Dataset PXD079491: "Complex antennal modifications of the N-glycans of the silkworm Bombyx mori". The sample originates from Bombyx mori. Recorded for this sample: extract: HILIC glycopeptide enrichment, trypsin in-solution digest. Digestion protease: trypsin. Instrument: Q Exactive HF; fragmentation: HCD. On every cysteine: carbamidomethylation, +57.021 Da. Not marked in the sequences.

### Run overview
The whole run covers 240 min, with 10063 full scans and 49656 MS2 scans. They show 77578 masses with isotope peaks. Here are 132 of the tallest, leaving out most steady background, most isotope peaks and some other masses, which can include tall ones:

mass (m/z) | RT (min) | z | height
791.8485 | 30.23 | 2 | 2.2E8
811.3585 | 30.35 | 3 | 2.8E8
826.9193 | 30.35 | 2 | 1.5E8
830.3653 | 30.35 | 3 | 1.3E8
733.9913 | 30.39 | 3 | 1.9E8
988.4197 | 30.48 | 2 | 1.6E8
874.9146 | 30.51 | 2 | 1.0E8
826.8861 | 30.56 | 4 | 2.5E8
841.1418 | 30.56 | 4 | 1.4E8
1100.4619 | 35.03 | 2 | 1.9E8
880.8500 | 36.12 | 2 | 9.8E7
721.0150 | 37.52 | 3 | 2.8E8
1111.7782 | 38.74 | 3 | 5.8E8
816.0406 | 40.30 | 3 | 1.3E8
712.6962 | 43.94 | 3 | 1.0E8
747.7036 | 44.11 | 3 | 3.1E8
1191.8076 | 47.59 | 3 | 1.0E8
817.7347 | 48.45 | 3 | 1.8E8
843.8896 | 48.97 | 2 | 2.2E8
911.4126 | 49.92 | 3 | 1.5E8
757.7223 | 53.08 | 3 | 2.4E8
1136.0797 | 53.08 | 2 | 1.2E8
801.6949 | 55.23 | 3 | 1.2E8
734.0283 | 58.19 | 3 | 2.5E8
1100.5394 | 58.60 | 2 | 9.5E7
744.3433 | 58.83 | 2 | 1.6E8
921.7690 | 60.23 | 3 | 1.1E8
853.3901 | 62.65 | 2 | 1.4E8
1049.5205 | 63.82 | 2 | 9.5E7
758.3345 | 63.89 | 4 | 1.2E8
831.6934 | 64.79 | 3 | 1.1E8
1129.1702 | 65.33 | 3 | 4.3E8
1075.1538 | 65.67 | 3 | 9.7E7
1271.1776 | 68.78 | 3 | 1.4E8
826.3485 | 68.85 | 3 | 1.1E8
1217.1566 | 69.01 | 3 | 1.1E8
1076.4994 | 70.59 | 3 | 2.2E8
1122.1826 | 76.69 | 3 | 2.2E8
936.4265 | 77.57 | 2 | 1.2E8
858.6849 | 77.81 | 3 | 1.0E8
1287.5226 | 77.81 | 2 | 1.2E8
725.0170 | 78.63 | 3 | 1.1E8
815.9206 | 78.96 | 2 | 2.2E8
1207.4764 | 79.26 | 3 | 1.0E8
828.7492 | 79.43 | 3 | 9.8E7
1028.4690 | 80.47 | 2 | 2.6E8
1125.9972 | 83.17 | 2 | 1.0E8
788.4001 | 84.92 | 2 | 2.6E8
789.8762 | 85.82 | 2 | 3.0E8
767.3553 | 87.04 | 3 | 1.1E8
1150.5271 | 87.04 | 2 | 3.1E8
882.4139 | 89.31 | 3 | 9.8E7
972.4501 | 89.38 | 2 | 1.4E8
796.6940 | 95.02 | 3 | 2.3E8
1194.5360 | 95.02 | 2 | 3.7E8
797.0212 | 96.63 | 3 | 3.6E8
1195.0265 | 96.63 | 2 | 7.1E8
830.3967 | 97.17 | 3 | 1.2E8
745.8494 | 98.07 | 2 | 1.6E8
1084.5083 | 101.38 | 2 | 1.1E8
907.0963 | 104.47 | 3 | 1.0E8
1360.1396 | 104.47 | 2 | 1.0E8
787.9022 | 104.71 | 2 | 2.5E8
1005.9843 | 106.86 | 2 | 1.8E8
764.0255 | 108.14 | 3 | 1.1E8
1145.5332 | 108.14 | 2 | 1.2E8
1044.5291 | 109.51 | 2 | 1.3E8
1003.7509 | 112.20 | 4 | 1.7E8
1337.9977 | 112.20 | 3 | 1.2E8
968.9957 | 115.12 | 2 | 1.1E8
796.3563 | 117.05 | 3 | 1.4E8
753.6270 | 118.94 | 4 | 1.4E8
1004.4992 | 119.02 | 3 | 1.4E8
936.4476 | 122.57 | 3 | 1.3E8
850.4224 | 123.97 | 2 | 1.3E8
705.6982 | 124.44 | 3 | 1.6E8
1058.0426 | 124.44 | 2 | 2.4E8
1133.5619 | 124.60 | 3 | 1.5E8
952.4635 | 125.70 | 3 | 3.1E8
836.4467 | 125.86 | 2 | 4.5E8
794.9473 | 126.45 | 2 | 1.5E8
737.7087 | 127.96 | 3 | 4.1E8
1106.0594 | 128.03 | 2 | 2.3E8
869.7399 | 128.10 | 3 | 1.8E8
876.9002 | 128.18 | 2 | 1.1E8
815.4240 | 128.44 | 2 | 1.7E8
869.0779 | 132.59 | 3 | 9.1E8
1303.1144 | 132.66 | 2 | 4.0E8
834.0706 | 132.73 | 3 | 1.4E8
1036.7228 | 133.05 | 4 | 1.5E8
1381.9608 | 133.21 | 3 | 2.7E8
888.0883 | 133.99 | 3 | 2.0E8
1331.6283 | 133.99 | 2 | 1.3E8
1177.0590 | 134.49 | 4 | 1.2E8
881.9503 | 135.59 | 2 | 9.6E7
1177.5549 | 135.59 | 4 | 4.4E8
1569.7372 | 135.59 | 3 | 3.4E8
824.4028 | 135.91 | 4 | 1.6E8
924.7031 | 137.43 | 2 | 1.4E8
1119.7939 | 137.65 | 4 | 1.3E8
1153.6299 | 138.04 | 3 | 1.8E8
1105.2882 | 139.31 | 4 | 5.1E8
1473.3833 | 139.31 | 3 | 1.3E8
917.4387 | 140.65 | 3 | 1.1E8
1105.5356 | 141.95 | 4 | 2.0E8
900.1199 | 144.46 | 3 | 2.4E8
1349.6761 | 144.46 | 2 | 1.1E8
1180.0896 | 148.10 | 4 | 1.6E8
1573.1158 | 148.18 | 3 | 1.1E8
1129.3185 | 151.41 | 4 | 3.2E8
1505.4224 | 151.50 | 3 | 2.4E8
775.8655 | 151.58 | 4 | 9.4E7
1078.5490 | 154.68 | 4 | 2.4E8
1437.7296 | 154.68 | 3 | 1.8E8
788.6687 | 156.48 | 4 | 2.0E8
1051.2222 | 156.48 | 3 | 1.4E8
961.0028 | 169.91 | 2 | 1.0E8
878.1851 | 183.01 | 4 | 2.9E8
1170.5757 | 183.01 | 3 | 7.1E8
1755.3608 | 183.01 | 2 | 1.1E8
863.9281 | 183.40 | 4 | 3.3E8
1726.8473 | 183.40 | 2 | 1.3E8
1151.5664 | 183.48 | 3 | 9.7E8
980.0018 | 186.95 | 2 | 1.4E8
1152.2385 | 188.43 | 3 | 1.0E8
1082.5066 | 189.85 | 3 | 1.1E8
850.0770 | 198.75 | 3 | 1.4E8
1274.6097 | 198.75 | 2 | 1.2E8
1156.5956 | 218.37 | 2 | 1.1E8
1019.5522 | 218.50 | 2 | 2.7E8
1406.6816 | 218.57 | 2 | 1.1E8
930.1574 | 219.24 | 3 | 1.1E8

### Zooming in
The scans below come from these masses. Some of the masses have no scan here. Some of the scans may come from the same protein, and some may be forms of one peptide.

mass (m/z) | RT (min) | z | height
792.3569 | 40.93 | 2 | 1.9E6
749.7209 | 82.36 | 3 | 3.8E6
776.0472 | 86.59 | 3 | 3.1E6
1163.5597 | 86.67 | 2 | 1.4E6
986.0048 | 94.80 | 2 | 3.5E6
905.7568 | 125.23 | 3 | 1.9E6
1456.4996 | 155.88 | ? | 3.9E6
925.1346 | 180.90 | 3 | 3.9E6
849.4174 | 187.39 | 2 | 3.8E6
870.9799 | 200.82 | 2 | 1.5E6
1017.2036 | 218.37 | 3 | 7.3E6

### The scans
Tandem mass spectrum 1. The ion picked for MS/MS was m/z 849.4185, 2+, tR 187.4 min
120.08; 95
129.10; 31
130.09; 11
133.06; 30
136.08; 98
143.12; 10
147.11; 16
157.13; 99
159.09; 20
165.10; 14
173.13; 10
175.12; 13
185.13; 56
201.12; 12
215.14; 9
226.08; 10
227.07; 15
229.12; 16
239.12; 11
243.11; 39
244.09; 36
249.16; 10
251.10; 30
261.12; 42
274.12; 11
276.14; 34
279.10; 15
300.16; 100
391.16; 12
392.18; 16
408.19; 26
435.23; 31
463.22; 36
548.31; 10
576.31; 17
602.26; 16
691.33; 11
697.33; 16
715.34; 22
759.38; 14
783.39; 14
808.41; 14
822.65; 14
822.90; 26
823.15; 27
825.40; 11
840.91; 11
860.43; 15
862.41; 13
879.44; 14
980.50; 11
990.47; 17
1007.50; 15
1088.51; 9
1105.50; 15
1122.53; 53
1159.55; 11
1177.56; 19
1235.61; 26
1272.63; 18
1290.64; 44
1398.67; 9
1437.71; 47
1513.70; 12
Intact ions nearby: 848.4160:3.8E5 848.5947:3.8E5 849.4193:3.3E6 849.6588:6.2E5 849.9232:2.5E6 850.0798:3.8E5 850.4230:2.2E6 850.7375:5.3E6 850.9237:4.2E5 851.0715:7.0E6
What each peak is: 133.06 (y1 +N), 261.12 (y2 +Q), 408.19 (y3 +F), 759.38 (y6 +HTL), 860.43 (y7 +T), 1007.50 (y8 +F), 1122.53 (y9 +D), 1235.61 (y10 +I), 1398.67 (y11 +Y), 1513.70 (y12 +D), 185.13 (b2 +AL), 300.16 (b3 +D), 463.22 (b4 +Y), 576.31 (b5 +I), 691.33 (b6 +D), 1177.56 (b10), 1290.64 (b11 +L), 1437.71 (b12 +F), 783.39 (b13^2 +Q), 243.11 (y2-H2O), 244.09 (y2-NH3), 391.16 (y3-NH3), 990.47 (y8-NH3), 1105.50 (y9-NH3), 1159.55 (b10-H2O), 1272.63 (b11-H2O), 157.13 (a2), 435.23 (a4), 548.31 (a5), 840.91 (parent-NH3^2), 201.12 (internal-LD-CO), 215.14 (internal-TL), 229.12 (internal-LD), 239.12 (internal-TH), 251.10 (internal-DY-CO), 276.14 (internal-FQ), 279.10 (internal-DY), 392.18 (internal-LDY), 120.08 (F immonium), 136.08 (Y immonium)
Top candidate: ALDYIDFTHTLFQN
Confidence: 99%
Close rivals: nothing close

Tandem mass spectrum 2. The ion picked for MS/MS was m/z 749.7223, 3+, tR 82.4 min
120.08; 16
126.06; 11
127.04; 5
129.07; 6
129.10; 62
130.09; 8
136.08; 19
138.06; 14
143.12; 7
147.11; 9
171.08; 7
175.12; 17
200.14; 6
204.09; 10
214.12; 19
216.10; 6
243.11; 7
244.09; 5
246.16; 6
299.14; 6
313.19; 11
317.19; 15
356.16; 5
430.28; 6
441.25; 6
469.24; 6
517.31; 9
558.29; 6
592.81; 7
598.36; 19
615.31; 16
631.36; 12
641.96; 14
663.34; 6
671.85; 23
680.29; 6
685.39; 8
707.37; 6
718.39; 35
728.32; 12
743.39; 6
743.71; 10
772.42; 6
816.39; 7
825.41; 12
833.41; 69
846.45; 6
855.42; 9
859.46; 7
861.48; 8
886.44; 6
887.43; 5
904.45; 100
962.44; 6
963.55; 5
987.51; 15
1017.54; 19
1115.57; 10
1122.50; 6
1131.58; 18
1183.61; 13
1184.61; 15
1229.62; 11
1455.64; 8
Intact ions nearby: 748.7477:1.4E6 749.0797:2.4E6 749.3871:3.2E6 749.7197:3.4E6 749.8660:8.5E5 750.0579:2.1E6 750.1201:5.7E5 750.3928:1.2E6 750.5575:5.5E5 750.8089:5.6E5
What each peak is: 175.12 (y1 +R), 246.16 (y2 +A), 317.19 (y3 +A), 430.28 (y4 +I), 517.31 (y5 +S), 631.36 (y6 +N), 718.39 (y7 +S), 833.41 (y8 +D), 904.45 (y9 +A), 1017.54 (y10 +L), 1131.58 (y11 +N), 598.36 (b6), 685.39 (b7 +S), 772.42 (b8 +S), 859.46 (b9 +S), 987.51 (b10 +Q), 1115.57 (b11 +Q), 558.29 (b11^2), 1229.62 (b12 +N), 615.31 (b12^2), 671.85 (b13^2 +L), 707.37 (b14^2 +A), 816.39 (y8-NH3), 886.44 (y9-H2O), 887.43 (y9-NH3), 663.34 (b13-NH3^2), 743.71 (parent-NH3^3), 129.07 (internal-AG), 216.10 (internal-SQ), 243.11 (internal-QN), 244.09 (internal-DAG)
Top candidate: KIDAGLSSSQQNLADSNSIAAR via the M+1 peak
Confidence: 99%
Close rivals: nothing close

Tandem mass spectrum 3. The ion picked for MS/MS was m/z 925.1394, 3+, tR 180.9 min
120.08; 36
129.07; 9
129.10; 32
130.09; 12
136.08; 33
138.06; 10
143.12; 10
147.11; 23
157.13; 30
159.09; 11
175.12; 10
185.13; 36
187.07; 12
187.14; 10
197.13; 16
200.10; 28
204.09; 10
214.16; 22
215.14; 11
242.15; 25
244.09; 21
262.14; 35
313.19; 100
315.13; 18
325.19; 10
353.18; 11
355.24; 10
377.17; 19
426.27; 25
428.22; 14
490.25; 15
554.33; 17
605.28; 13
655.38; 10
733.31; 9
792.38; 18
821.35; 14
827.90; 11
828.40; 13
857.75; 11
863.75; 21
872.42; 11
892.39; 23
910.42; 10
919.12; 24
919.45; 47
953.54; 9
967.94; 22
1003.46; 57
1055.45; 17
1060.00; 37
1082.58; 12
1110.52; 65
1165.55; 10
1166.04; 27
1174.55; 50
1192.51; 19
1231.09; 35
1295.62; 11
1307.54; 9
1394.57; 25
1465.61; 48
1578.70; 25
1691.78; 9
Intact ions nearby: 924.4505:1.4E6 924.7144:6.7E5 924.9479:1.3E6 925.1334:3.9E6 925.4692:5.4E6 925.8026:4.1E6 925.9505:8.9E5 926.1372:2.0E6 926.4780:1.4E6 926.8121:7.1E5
What each peak is: 147.11 (y1 +K), 262.14 (y2 +D), 377.17 (y3 +D), 490.25 (y4 +I), 605.28 (y5 +D), 821.35 (y7 +TD), 892.39 (y8 +A), 1055.45 (y9 +Y), 1192.51 (y10 +H), 1307.54 (y11 +D), 1394.57 (y12 +S), 1465.61 (y13 +A), 733.31 (y13^2), 1578.70 (y14 +I), 1691.78 (y15 +L), 910.42 (y16^2 +Q), 967.94 (y17^2 +D), 1003.46 (y18^2 +A), 1060.00 (y19^2 +L), 1110.52 (y20^2 +T), 1174.55 (y21^2 +Q), 1231.09 (y22^2 +L), 863.75 (y23^3 +Q), 185.13 (b2 +IA), 313.19 (b3 +Q), 426.27 (b4 +L), 554.33 (b5 +Q), 655.38 (b6 +T), 1082.58 (b10), 129.10 (y1-H2O), 130.09 (y1-NH3), 1165.55 (y21-H2O^2), 1166.04 (y21-NH3^2), 157.13 (a2), 919.12 (parent-H2O^3), 919.45 (parent-NH3^3), 187.07 (internal-AD), 187.14 (internal-TL-CO), 197.13 (internal-TL-H2O), 200.10 (internal-AQ), 214.16 (internal-QL-CO), 215.14 (internal-TL), 242.15 (internal-QL), 244.09 (internal-DQ), 315.13 (internal-ADQ), 355.24 (internal-QLI), 428.22 (internal-LADQ), 136.08 (Y immonium)
Top candidate: IAQLQTLADQLIASDHYATDDIDDK
Confidence: 99%
Close rivals: nothing close

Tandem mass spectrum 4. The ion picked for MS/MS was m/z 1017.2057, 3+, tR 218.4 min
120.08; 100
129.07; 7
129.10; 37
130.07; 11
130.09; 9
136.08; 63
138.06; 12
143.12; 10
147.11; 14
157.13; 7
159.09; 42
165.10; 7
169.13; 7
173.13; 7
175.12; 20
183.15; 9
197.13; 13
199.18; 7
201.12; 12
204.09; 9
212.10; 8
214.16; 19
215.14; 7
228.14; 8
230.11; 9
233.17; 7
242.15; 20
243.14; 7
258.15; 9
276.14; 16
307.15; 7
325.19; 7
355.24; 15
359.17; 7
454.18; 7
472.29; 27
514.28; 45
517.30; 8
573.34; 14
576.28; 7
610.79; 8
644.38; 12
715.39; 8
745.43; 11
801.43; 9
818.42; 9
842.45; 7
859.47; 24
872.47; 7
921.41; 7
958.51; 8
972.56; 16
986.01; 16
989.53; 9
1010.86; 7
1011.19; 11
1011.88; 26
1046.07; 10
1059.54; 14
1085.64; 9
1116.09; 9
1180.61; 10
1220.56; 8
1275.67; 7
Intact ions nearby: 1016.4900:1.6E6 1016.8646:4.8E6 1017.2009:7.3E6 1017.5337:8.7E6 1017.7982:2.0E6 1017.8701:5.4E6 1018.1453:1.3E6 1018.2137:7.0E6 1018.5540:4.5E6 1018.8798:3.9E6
What each peak is: 147.11 (y1 +K), 517.30 (y4 +IQE), 986.01 (y18^2), 1059.54 (y19^2 +F), 1180.61 (y21^2 +EL), 129.07 (b2 +AG), 230.11 (b3 +T), 576.28 (b6 +FQA), 129.10 (y1-H2O), 130.09 (y1-NH3), 258.15 (y2-H2O), 212.10 (b3-H2O), 359.17 (b4-H2O), 1010.86 (parent-H2O^3), 1011.19 (parent-NH3^3), 355.24 (internal-QLL), 120.08 (F immonium), 136.08 (Y immonium)
Top candidate: AGTFQALELFGQQLLQGGHYASVDIQEK via the M+1 peak
Confidence: 90%
Close rivals: nothing close

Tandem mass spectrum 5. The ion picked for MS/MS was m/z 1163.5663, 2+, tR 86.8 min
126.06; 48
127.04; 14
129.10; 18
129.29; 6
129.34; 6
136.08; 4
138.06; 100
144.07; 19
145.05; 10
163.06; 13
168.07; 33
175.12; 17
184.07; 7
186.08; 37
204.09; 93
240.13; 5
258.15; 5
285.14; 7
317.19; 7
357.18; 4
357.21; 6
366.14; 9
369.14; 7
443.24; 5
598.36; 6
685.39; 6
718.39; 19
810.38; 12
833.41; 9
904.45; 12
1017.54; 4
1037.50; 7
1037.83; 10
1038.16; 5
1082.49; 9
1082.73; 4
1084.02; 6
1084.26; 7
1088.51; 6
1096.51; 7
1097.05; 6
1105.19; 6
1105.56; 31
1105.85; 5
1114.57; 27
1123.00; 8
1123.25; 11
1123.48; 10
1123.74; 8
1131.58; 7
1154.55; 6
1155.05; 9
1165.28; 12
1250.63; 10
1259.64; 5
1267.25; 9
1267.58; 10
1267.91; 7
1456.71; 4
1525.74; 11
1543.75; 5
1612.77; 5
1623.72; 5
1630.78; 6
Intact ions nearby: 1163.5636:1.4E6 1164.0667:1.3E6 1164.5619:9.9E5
What each peak is: 175.12 (y1 +R), 317.19 (y3 +AA), 718.39 (y7), 833.41 (y8 +D), 904.45 (y9 +A), 1017.54 (y10 +L), 1131.58 (y11 +N), 1259.64 (y12 +Q), 357.21 (b3 +KID), 598.36 (b6 +AGL), 685.39 (b7 +S), 1456.71 (y14-H3PO4), 1543.75 (y15-H3PO4), 1623.72 (y15-H2O), 1630.78 (y16-H3PO4), 1114.57 (parent-H3PO4^2), 1154.55 (parent-H2O^2), 1155.05 (parent-NH3^2)
Top candidate: KIDAGLSSS(ph)QQNLADSNSIAAR
Confidence: 75%
Close rivals: KIDAGLSS(ph)SQQNLADSNSIAAR 20%
The fragments leave the site open.

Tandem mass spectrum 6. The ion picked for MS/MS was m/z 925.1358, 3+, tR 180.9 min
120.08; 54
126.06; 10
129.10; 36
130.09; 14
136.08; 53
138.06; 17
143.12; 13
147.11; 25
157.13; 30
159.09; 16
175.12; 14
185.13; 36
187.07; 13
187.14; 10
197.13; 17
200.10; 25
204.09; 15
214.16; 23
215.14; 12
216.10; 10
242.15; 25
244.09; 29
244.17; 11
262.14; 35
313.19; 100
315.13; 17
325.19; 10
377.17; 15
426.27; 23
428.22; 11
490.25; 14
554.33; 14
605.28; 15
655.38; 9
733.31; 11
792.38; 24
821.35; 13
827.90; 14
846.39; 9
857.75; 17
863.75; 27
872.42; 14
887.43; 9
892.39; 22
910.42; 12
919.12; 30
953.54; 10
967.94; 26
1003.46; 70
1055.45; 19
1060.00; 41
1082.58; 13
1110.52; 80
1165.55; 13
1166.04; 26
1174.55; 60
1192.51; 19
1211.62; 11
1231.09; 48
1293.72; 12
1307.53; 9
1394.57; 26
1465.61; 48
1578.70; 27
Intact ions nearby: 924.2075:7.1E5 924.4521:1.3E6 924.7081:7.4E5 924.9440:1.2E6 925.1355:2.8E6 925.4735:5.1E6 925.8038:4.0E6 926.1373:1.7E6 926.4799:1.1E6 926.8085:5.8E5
The same precursor as scan 3 and at about the same time. Recurring here: that scan's y16^2, y17^2, y18^2, y19^2, y20^2, y21^2, y22^2 and y23^3.
What each peak is: 147.11 (y1 +K), 262.14 (y2 +D), 377.17 (y3 +D), 490.25 (y4 +I), 605.28 (y5 +D), 821.35 (y7 +TD), 892.39 (y8 +A), 1055.45 (y9 +Y), 1192.51 (y10 +H), 1307.53 (y11 +D), 1394.57 (y12 +S), 1465.61 (y13 +A), 733.31 (y13^2), 1578.70 (y14 +I), 846.39 (y15^2 +L), 910.42 (y16^2 +Q), 967.94 (y17^2 +D), 1003.46 (y18^2 +A), 1060.00 (y19^2 +L), 1110.52 (y20^2 +T), 1174.55 (y21^2 +Q), 1231.09 (y22^2 +L), 863.75 (y23^3 +Q), 887.43 (y24^3 +A), 185.13 (b2 +IA), 313.19 (b3 +Q), 426.27 (b4 +L), 554.33 (b5 +Q), 655.38 (b6 +T), 1082.58 (b10), 129.10 (y1-H2O), 130.09 (y1-NH3), 1165.55 (y21-H2O^2), 1166.04 (y21-NH3^2), 157.13 (a2), 919.12 (parent-H2O^3), 187.07 (internal-AD), 187.14 (internal-TL-CO), 197.13 (internal-TL-H2O), 200.10 (internal-AQ), 214.16 (internal-QL-CO), 215.14 (internal-TL), 216.10 (internal-DQ-CO), 242.15 (internal-QL), 244.09 (internal-DQ), 315.13 (internal-ADQ), 428.22 (internal-LADQ), 136.08 (Y immonium)
Top candidate: IAQLQTLADQLIASDHYATDDIDDK
Confidence: 99%
Close rivals: nothing close

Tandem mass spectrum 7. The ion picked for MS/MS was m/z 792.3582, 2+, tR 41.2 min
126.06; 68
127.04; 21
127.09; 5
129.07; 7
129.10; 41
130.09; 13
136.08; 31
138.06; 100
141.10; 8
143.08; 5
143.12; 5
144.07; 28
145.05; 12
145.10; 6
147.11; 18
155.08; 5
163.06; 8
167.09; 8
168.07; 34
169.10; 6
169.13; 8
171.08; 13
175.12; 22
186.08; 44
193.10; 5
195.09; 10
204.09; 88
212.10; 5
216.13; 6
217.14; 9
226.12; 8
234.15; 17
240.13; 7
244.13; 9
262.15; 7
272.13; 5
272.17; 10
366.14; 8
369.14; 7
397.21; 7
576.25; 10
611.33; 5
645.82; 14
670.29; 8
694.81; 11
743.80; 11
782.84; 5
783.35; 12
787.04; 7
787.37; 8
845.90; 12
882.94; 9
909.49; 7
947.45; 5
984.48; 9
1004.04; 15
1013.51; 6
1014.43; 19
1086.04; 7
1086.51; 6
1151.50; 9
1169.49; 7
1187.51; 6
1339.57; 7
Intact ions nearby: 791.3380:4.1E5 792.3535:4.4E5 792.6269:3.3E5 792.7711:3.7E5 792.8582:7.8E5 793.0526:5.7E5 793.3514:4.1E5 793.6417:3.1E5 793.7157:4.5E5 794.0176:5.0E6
What each peak is: 147.11 (y1 +K), 234.15 (y2 +S), 397.21 (y3 +Y), 1014.43 (y10), 1151.50 (y11 +H), 576.25 (y11^2), 1339.57 (y13 +ST), 670.29 (y13^2), 1187.51 (b12), 129.10 (y1-H2O), 130.09 (y1-NH3), 216.13 (y2-H2O), 1169.49 (b12-H2O), 217.14 (a2), 783.35 (parent-H2O^2), 136.08 (Y immonium)
Top candidate: LMSTHGDSADATYSK
Confidence: 90%
Close rivals: nothing close

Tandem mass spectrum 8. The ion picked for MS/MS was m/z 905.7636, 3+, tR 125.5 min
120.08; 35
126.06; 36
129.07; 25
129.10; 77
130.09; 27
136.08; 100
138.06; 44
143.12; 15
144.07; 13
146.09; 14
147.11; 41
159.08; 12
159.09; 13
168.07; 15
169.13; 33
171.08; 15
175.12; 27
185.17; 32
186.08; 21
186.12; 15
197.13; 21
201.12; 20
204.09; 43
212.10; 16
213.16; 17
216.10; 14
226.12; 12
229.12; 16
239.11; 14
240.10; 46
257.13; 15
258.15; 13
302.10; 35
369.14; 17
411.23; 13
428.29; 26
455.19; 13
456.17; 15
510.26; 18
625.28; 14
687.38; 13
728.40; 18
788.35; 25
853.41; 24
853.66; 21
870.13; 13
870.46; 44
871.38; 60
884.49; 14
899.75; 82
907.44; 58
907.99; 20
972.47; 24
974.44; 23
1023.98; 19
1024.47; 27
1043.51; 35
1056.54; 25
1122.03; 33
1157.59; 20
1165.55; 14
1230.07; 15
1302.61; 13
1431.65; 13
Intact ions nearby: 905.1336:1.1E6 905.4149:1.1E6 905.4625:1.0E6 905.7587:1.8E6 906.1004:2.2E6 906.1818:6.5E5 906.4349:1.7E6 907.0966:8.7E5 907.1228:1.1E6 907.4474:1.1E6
What each peak is: 147.11 (y1 +K), 510.26 (y4 +YAE), 625.28 (y5 +D), 788.35 (y6 +Y), 972.47 (y8 +AL), 1043.51 (y9 +A), 1302.61 (y11 +CV), 1431.65 (y12 +E), 974.44 (y17^2), 1023.98 (y18^2 +V), 1122.03 (y20^2 +PV), 1165.55 (y21^2 +S), 1230.07 (y22^2 +E), 257.13 (b2 +QQ), 129.10 (y1-H2O), 130.09 (y1-NH3), 258.15 (y2-H2O), 239.11 (b2-H2O), 240.10 (b2-NH3), 369.14 (b3-NH3), 455.19 (b4-H2O), 456.17 (b4-NH3), 899.75 (parent-H2O^3), 411.23 (internal-PVVD), 136.08 (Y immonium), 1024.47 (y18^2 13C)
Top candidate: QQESPVVDESGKECVAALYDYAEK
Confidence: 99%
Close rivals: nothing close

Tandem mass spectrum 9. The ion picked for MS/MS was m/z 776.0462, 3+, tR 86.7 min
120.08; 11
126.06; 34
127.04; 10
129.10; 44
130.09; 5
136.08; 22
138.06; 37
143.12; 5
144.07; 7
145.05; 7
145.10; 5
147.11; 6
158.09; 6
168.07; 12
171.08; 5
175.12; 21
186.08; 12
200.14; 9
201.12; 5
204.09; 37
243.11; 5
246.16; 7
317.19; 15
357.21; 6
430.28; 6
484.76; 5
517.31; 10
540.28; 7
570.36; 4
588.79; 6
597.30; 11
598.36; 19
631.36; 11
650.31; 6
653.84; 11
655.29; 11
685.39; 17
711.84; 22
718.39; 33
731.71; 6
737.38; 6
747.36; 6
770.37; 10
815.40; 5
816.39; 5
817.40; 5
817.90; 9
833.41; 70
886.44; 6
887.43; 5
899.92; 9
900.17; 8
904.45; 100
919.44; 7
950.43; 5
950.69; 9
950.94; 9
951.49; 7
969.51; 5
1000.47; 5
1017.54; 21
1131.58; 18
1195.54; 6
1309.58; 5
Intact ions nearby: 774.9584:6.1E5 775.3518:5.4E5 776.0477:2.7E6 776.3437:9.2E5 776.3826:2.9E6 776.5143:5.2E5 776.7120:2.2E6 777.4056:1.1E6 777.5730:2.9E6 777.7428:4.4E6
What each peak is: 175.12 (y1 +R), 246.16 (y2 +A), 317.19 (y3 +A), 430.28 (y4 +I), 517.31 (y5 +S), 631.36 (y6 +N), 718.39 (y7 +S), 833.41 (y8 +D), 904.45 (y9 +A), 1017.54 (y10 +L), 1131.58 (y11 +N), 357.21 (b3 +KID), 598.36 (b6 +AGL), 685.39 (b7 +S), 1195.54 (b11), 1309.58 (b12 +N), 655.29 (b12^2), 711.84 (b13^2 +L), 747.36 (b14^2 +A), 158.09 (y1-NH3), 815.40 (y8-H2O), 816.39 (y8-NH3), 886.44 (y9-H2O), 887.43 (y9-NH3), 969.51 (b10-H3PO4), 570.36 (a6), 770.37 (parent-NH3^3), 201.12 (internal-LS), 243.11 (internal-QN)
Top candidate: KIDAGLSSS(ph)QQNLADSNSIAAR
Confidence: 50%
Close rivals: KIDAGLSS(ph)SQQNLADSNSIAAR 45%
The fragments leave the site open.

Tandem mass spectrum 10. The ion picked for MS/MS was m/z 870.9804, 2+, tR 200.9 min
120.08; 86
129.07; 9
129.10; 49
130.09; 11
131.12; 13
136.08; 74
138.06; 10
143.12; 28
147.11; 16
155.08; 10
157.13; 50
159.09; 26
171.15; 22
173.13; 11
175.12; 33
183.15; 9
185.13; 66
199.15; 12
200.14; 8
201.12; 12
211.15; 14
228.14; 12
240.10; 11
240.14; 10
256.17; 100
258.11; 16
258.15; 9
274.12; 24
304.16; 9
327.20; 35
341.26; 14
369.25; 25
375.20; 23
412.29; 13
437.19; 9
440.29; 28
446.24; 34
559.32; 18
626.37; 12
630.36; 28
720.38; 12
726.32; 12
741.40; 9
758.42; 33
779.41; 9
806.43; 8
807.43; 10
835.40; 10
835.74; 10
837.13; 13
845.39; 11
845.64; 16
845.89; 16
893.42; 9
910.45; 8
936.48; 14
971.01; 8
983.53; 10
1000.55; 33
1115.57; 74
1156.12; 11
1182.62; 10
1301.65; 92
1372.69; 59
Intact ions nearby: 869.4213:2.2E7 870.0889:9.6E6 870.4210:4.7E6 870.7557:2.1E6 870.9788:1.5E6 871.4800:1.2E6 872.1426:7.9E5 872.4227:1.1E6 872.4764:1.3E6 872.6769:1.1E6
What each peak is: 175.12 (y1 +R), 304.16 (y2 +E), 375.20 (y3 +A), 446.24 (y4 +A), 559.32 (y5 +L), 630.36 (y6 +A), 758.42 (y7 +Q), 1000.55 (y9 +EL), 1115.57 (y10 +D), 1301.65 (y11 +W), 1372.69 (y12 +A), 185.13 (b2 +AL), 256.17 (b3 +A), 369.25 (b4 +L), 440.29 (b5 +A), 626.37 (b6 +W), 741.40 (b7 +D), 983.53 (b9 +EL), 1182.62 (b11 +QA), 157.13 (a2), 341.26 (a4), 412.29 (a5), 327.20 (internal-ALAA), 159.09 (W immonium)
Top candidate: ALALAWDELQALAAER
Confidence: 99%
Close rivals: nothing close

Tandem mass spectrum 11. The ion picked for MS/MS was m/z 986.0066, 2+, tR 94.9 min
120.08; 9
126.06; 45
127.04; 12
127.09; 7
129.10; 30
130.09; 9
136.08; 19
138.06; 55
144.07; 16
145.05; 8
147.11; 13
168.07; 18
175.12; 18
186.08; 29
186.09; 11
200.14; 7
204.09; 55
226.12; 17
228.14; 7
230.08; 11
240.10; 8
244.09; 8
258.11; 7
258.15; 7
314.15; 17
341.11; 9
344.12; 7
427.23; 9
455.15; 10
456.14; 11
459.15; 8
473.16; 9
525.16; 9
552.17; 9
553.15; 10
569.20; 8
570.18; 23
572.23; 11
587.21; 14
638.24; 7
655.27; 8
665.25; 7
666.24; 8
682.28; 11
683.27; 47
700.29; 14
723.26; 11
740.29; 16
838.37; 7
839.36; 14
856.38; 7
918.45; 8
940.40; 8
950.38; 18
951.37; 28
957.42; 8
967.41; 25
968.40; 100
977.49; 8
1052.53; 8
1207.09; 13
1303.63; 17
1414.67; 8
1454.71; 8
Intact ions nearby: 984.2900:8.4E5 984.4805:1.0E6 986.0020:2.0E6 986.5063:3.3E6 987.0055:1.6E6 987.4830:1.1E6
What each peak is: 147.11 (y1 +K), 1052.53 (y9), 1303.63 (y12 +GGH), 186.09 (b2 +GQ), 314.15 (b3 +Q), 427.23 (b4 +L), 1454.71 (b14), 129.10 (y1-H2O), 130.09 (y1-NH3), 258.15 (y2-H2O), 1414.67 (y13-NH3), 977.49 (parent-NH3^2), 136.08 (Y immonium)
Top candidate: GQQLLQGGHYASVDIQEK
Confidence: 90%
Close rivals: nothing close

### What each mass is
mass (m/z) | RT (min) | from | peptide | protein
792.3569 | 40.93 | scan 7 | LMSTHGDSADATYSK | Spectrin alpha chain (A0A8R2C711)
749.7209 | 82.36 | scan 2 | KIDAGLSSSQQNLADSNSIAAR via the M+1 peak | Spectrin alpha chain (A0A8R2C711)
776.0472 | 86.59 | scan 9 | KIDAGLSSS(ph)QQNLADSNSIAAR (site uncertain) | Spectrin alpha chain (A0A8R2C711)
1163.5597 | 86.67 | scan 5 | KIDAGLSSS(ph)QQNLADSNSIAAR (site uncertain) | Spectrin alpha chain (A0A8R2C711)
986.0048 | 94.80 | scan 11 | GQQLLQGGHYASVDIQEK | Spectrin alpha chain (A0A8R2C711)
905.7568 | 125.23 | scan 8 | QQESPVVDESGKECVAALYDYAEK | Spectrin alpha chain (A0A8R2C711)
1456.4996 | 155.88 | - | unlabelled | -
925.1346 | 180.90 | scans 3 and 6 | IAQLQTLADQLIASDHYATDDIDDK | Spectrin alpha chain (A0A8R2C711)
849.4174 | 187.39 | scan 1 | ALDYIDFTHTLFQN | Spectrin alpha chain (A0A8R2C711)
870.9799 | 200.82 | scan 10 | ALALAWDELQALAAER | Spectrin alpha chain (A0A8R2C711)
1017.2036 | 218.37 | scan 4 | AGTFQALELFGQQLLQGGHYASVDIQEK via the M+1 peak | Spectrin alpha chain (A0A8R2C711)

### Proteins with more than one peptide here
- Scans 1, 2, 3, 4, 5, 6, 7, 8, 9, 10 and 11: 8 peptides of Spectrin alpha chain (A0A8R2C711). These scans cover residues 962-985, 1027-1048, 1247-1261, 1355-1382, 1469-1493, 1815-1830 and 2431-2444 of its 2444 residues.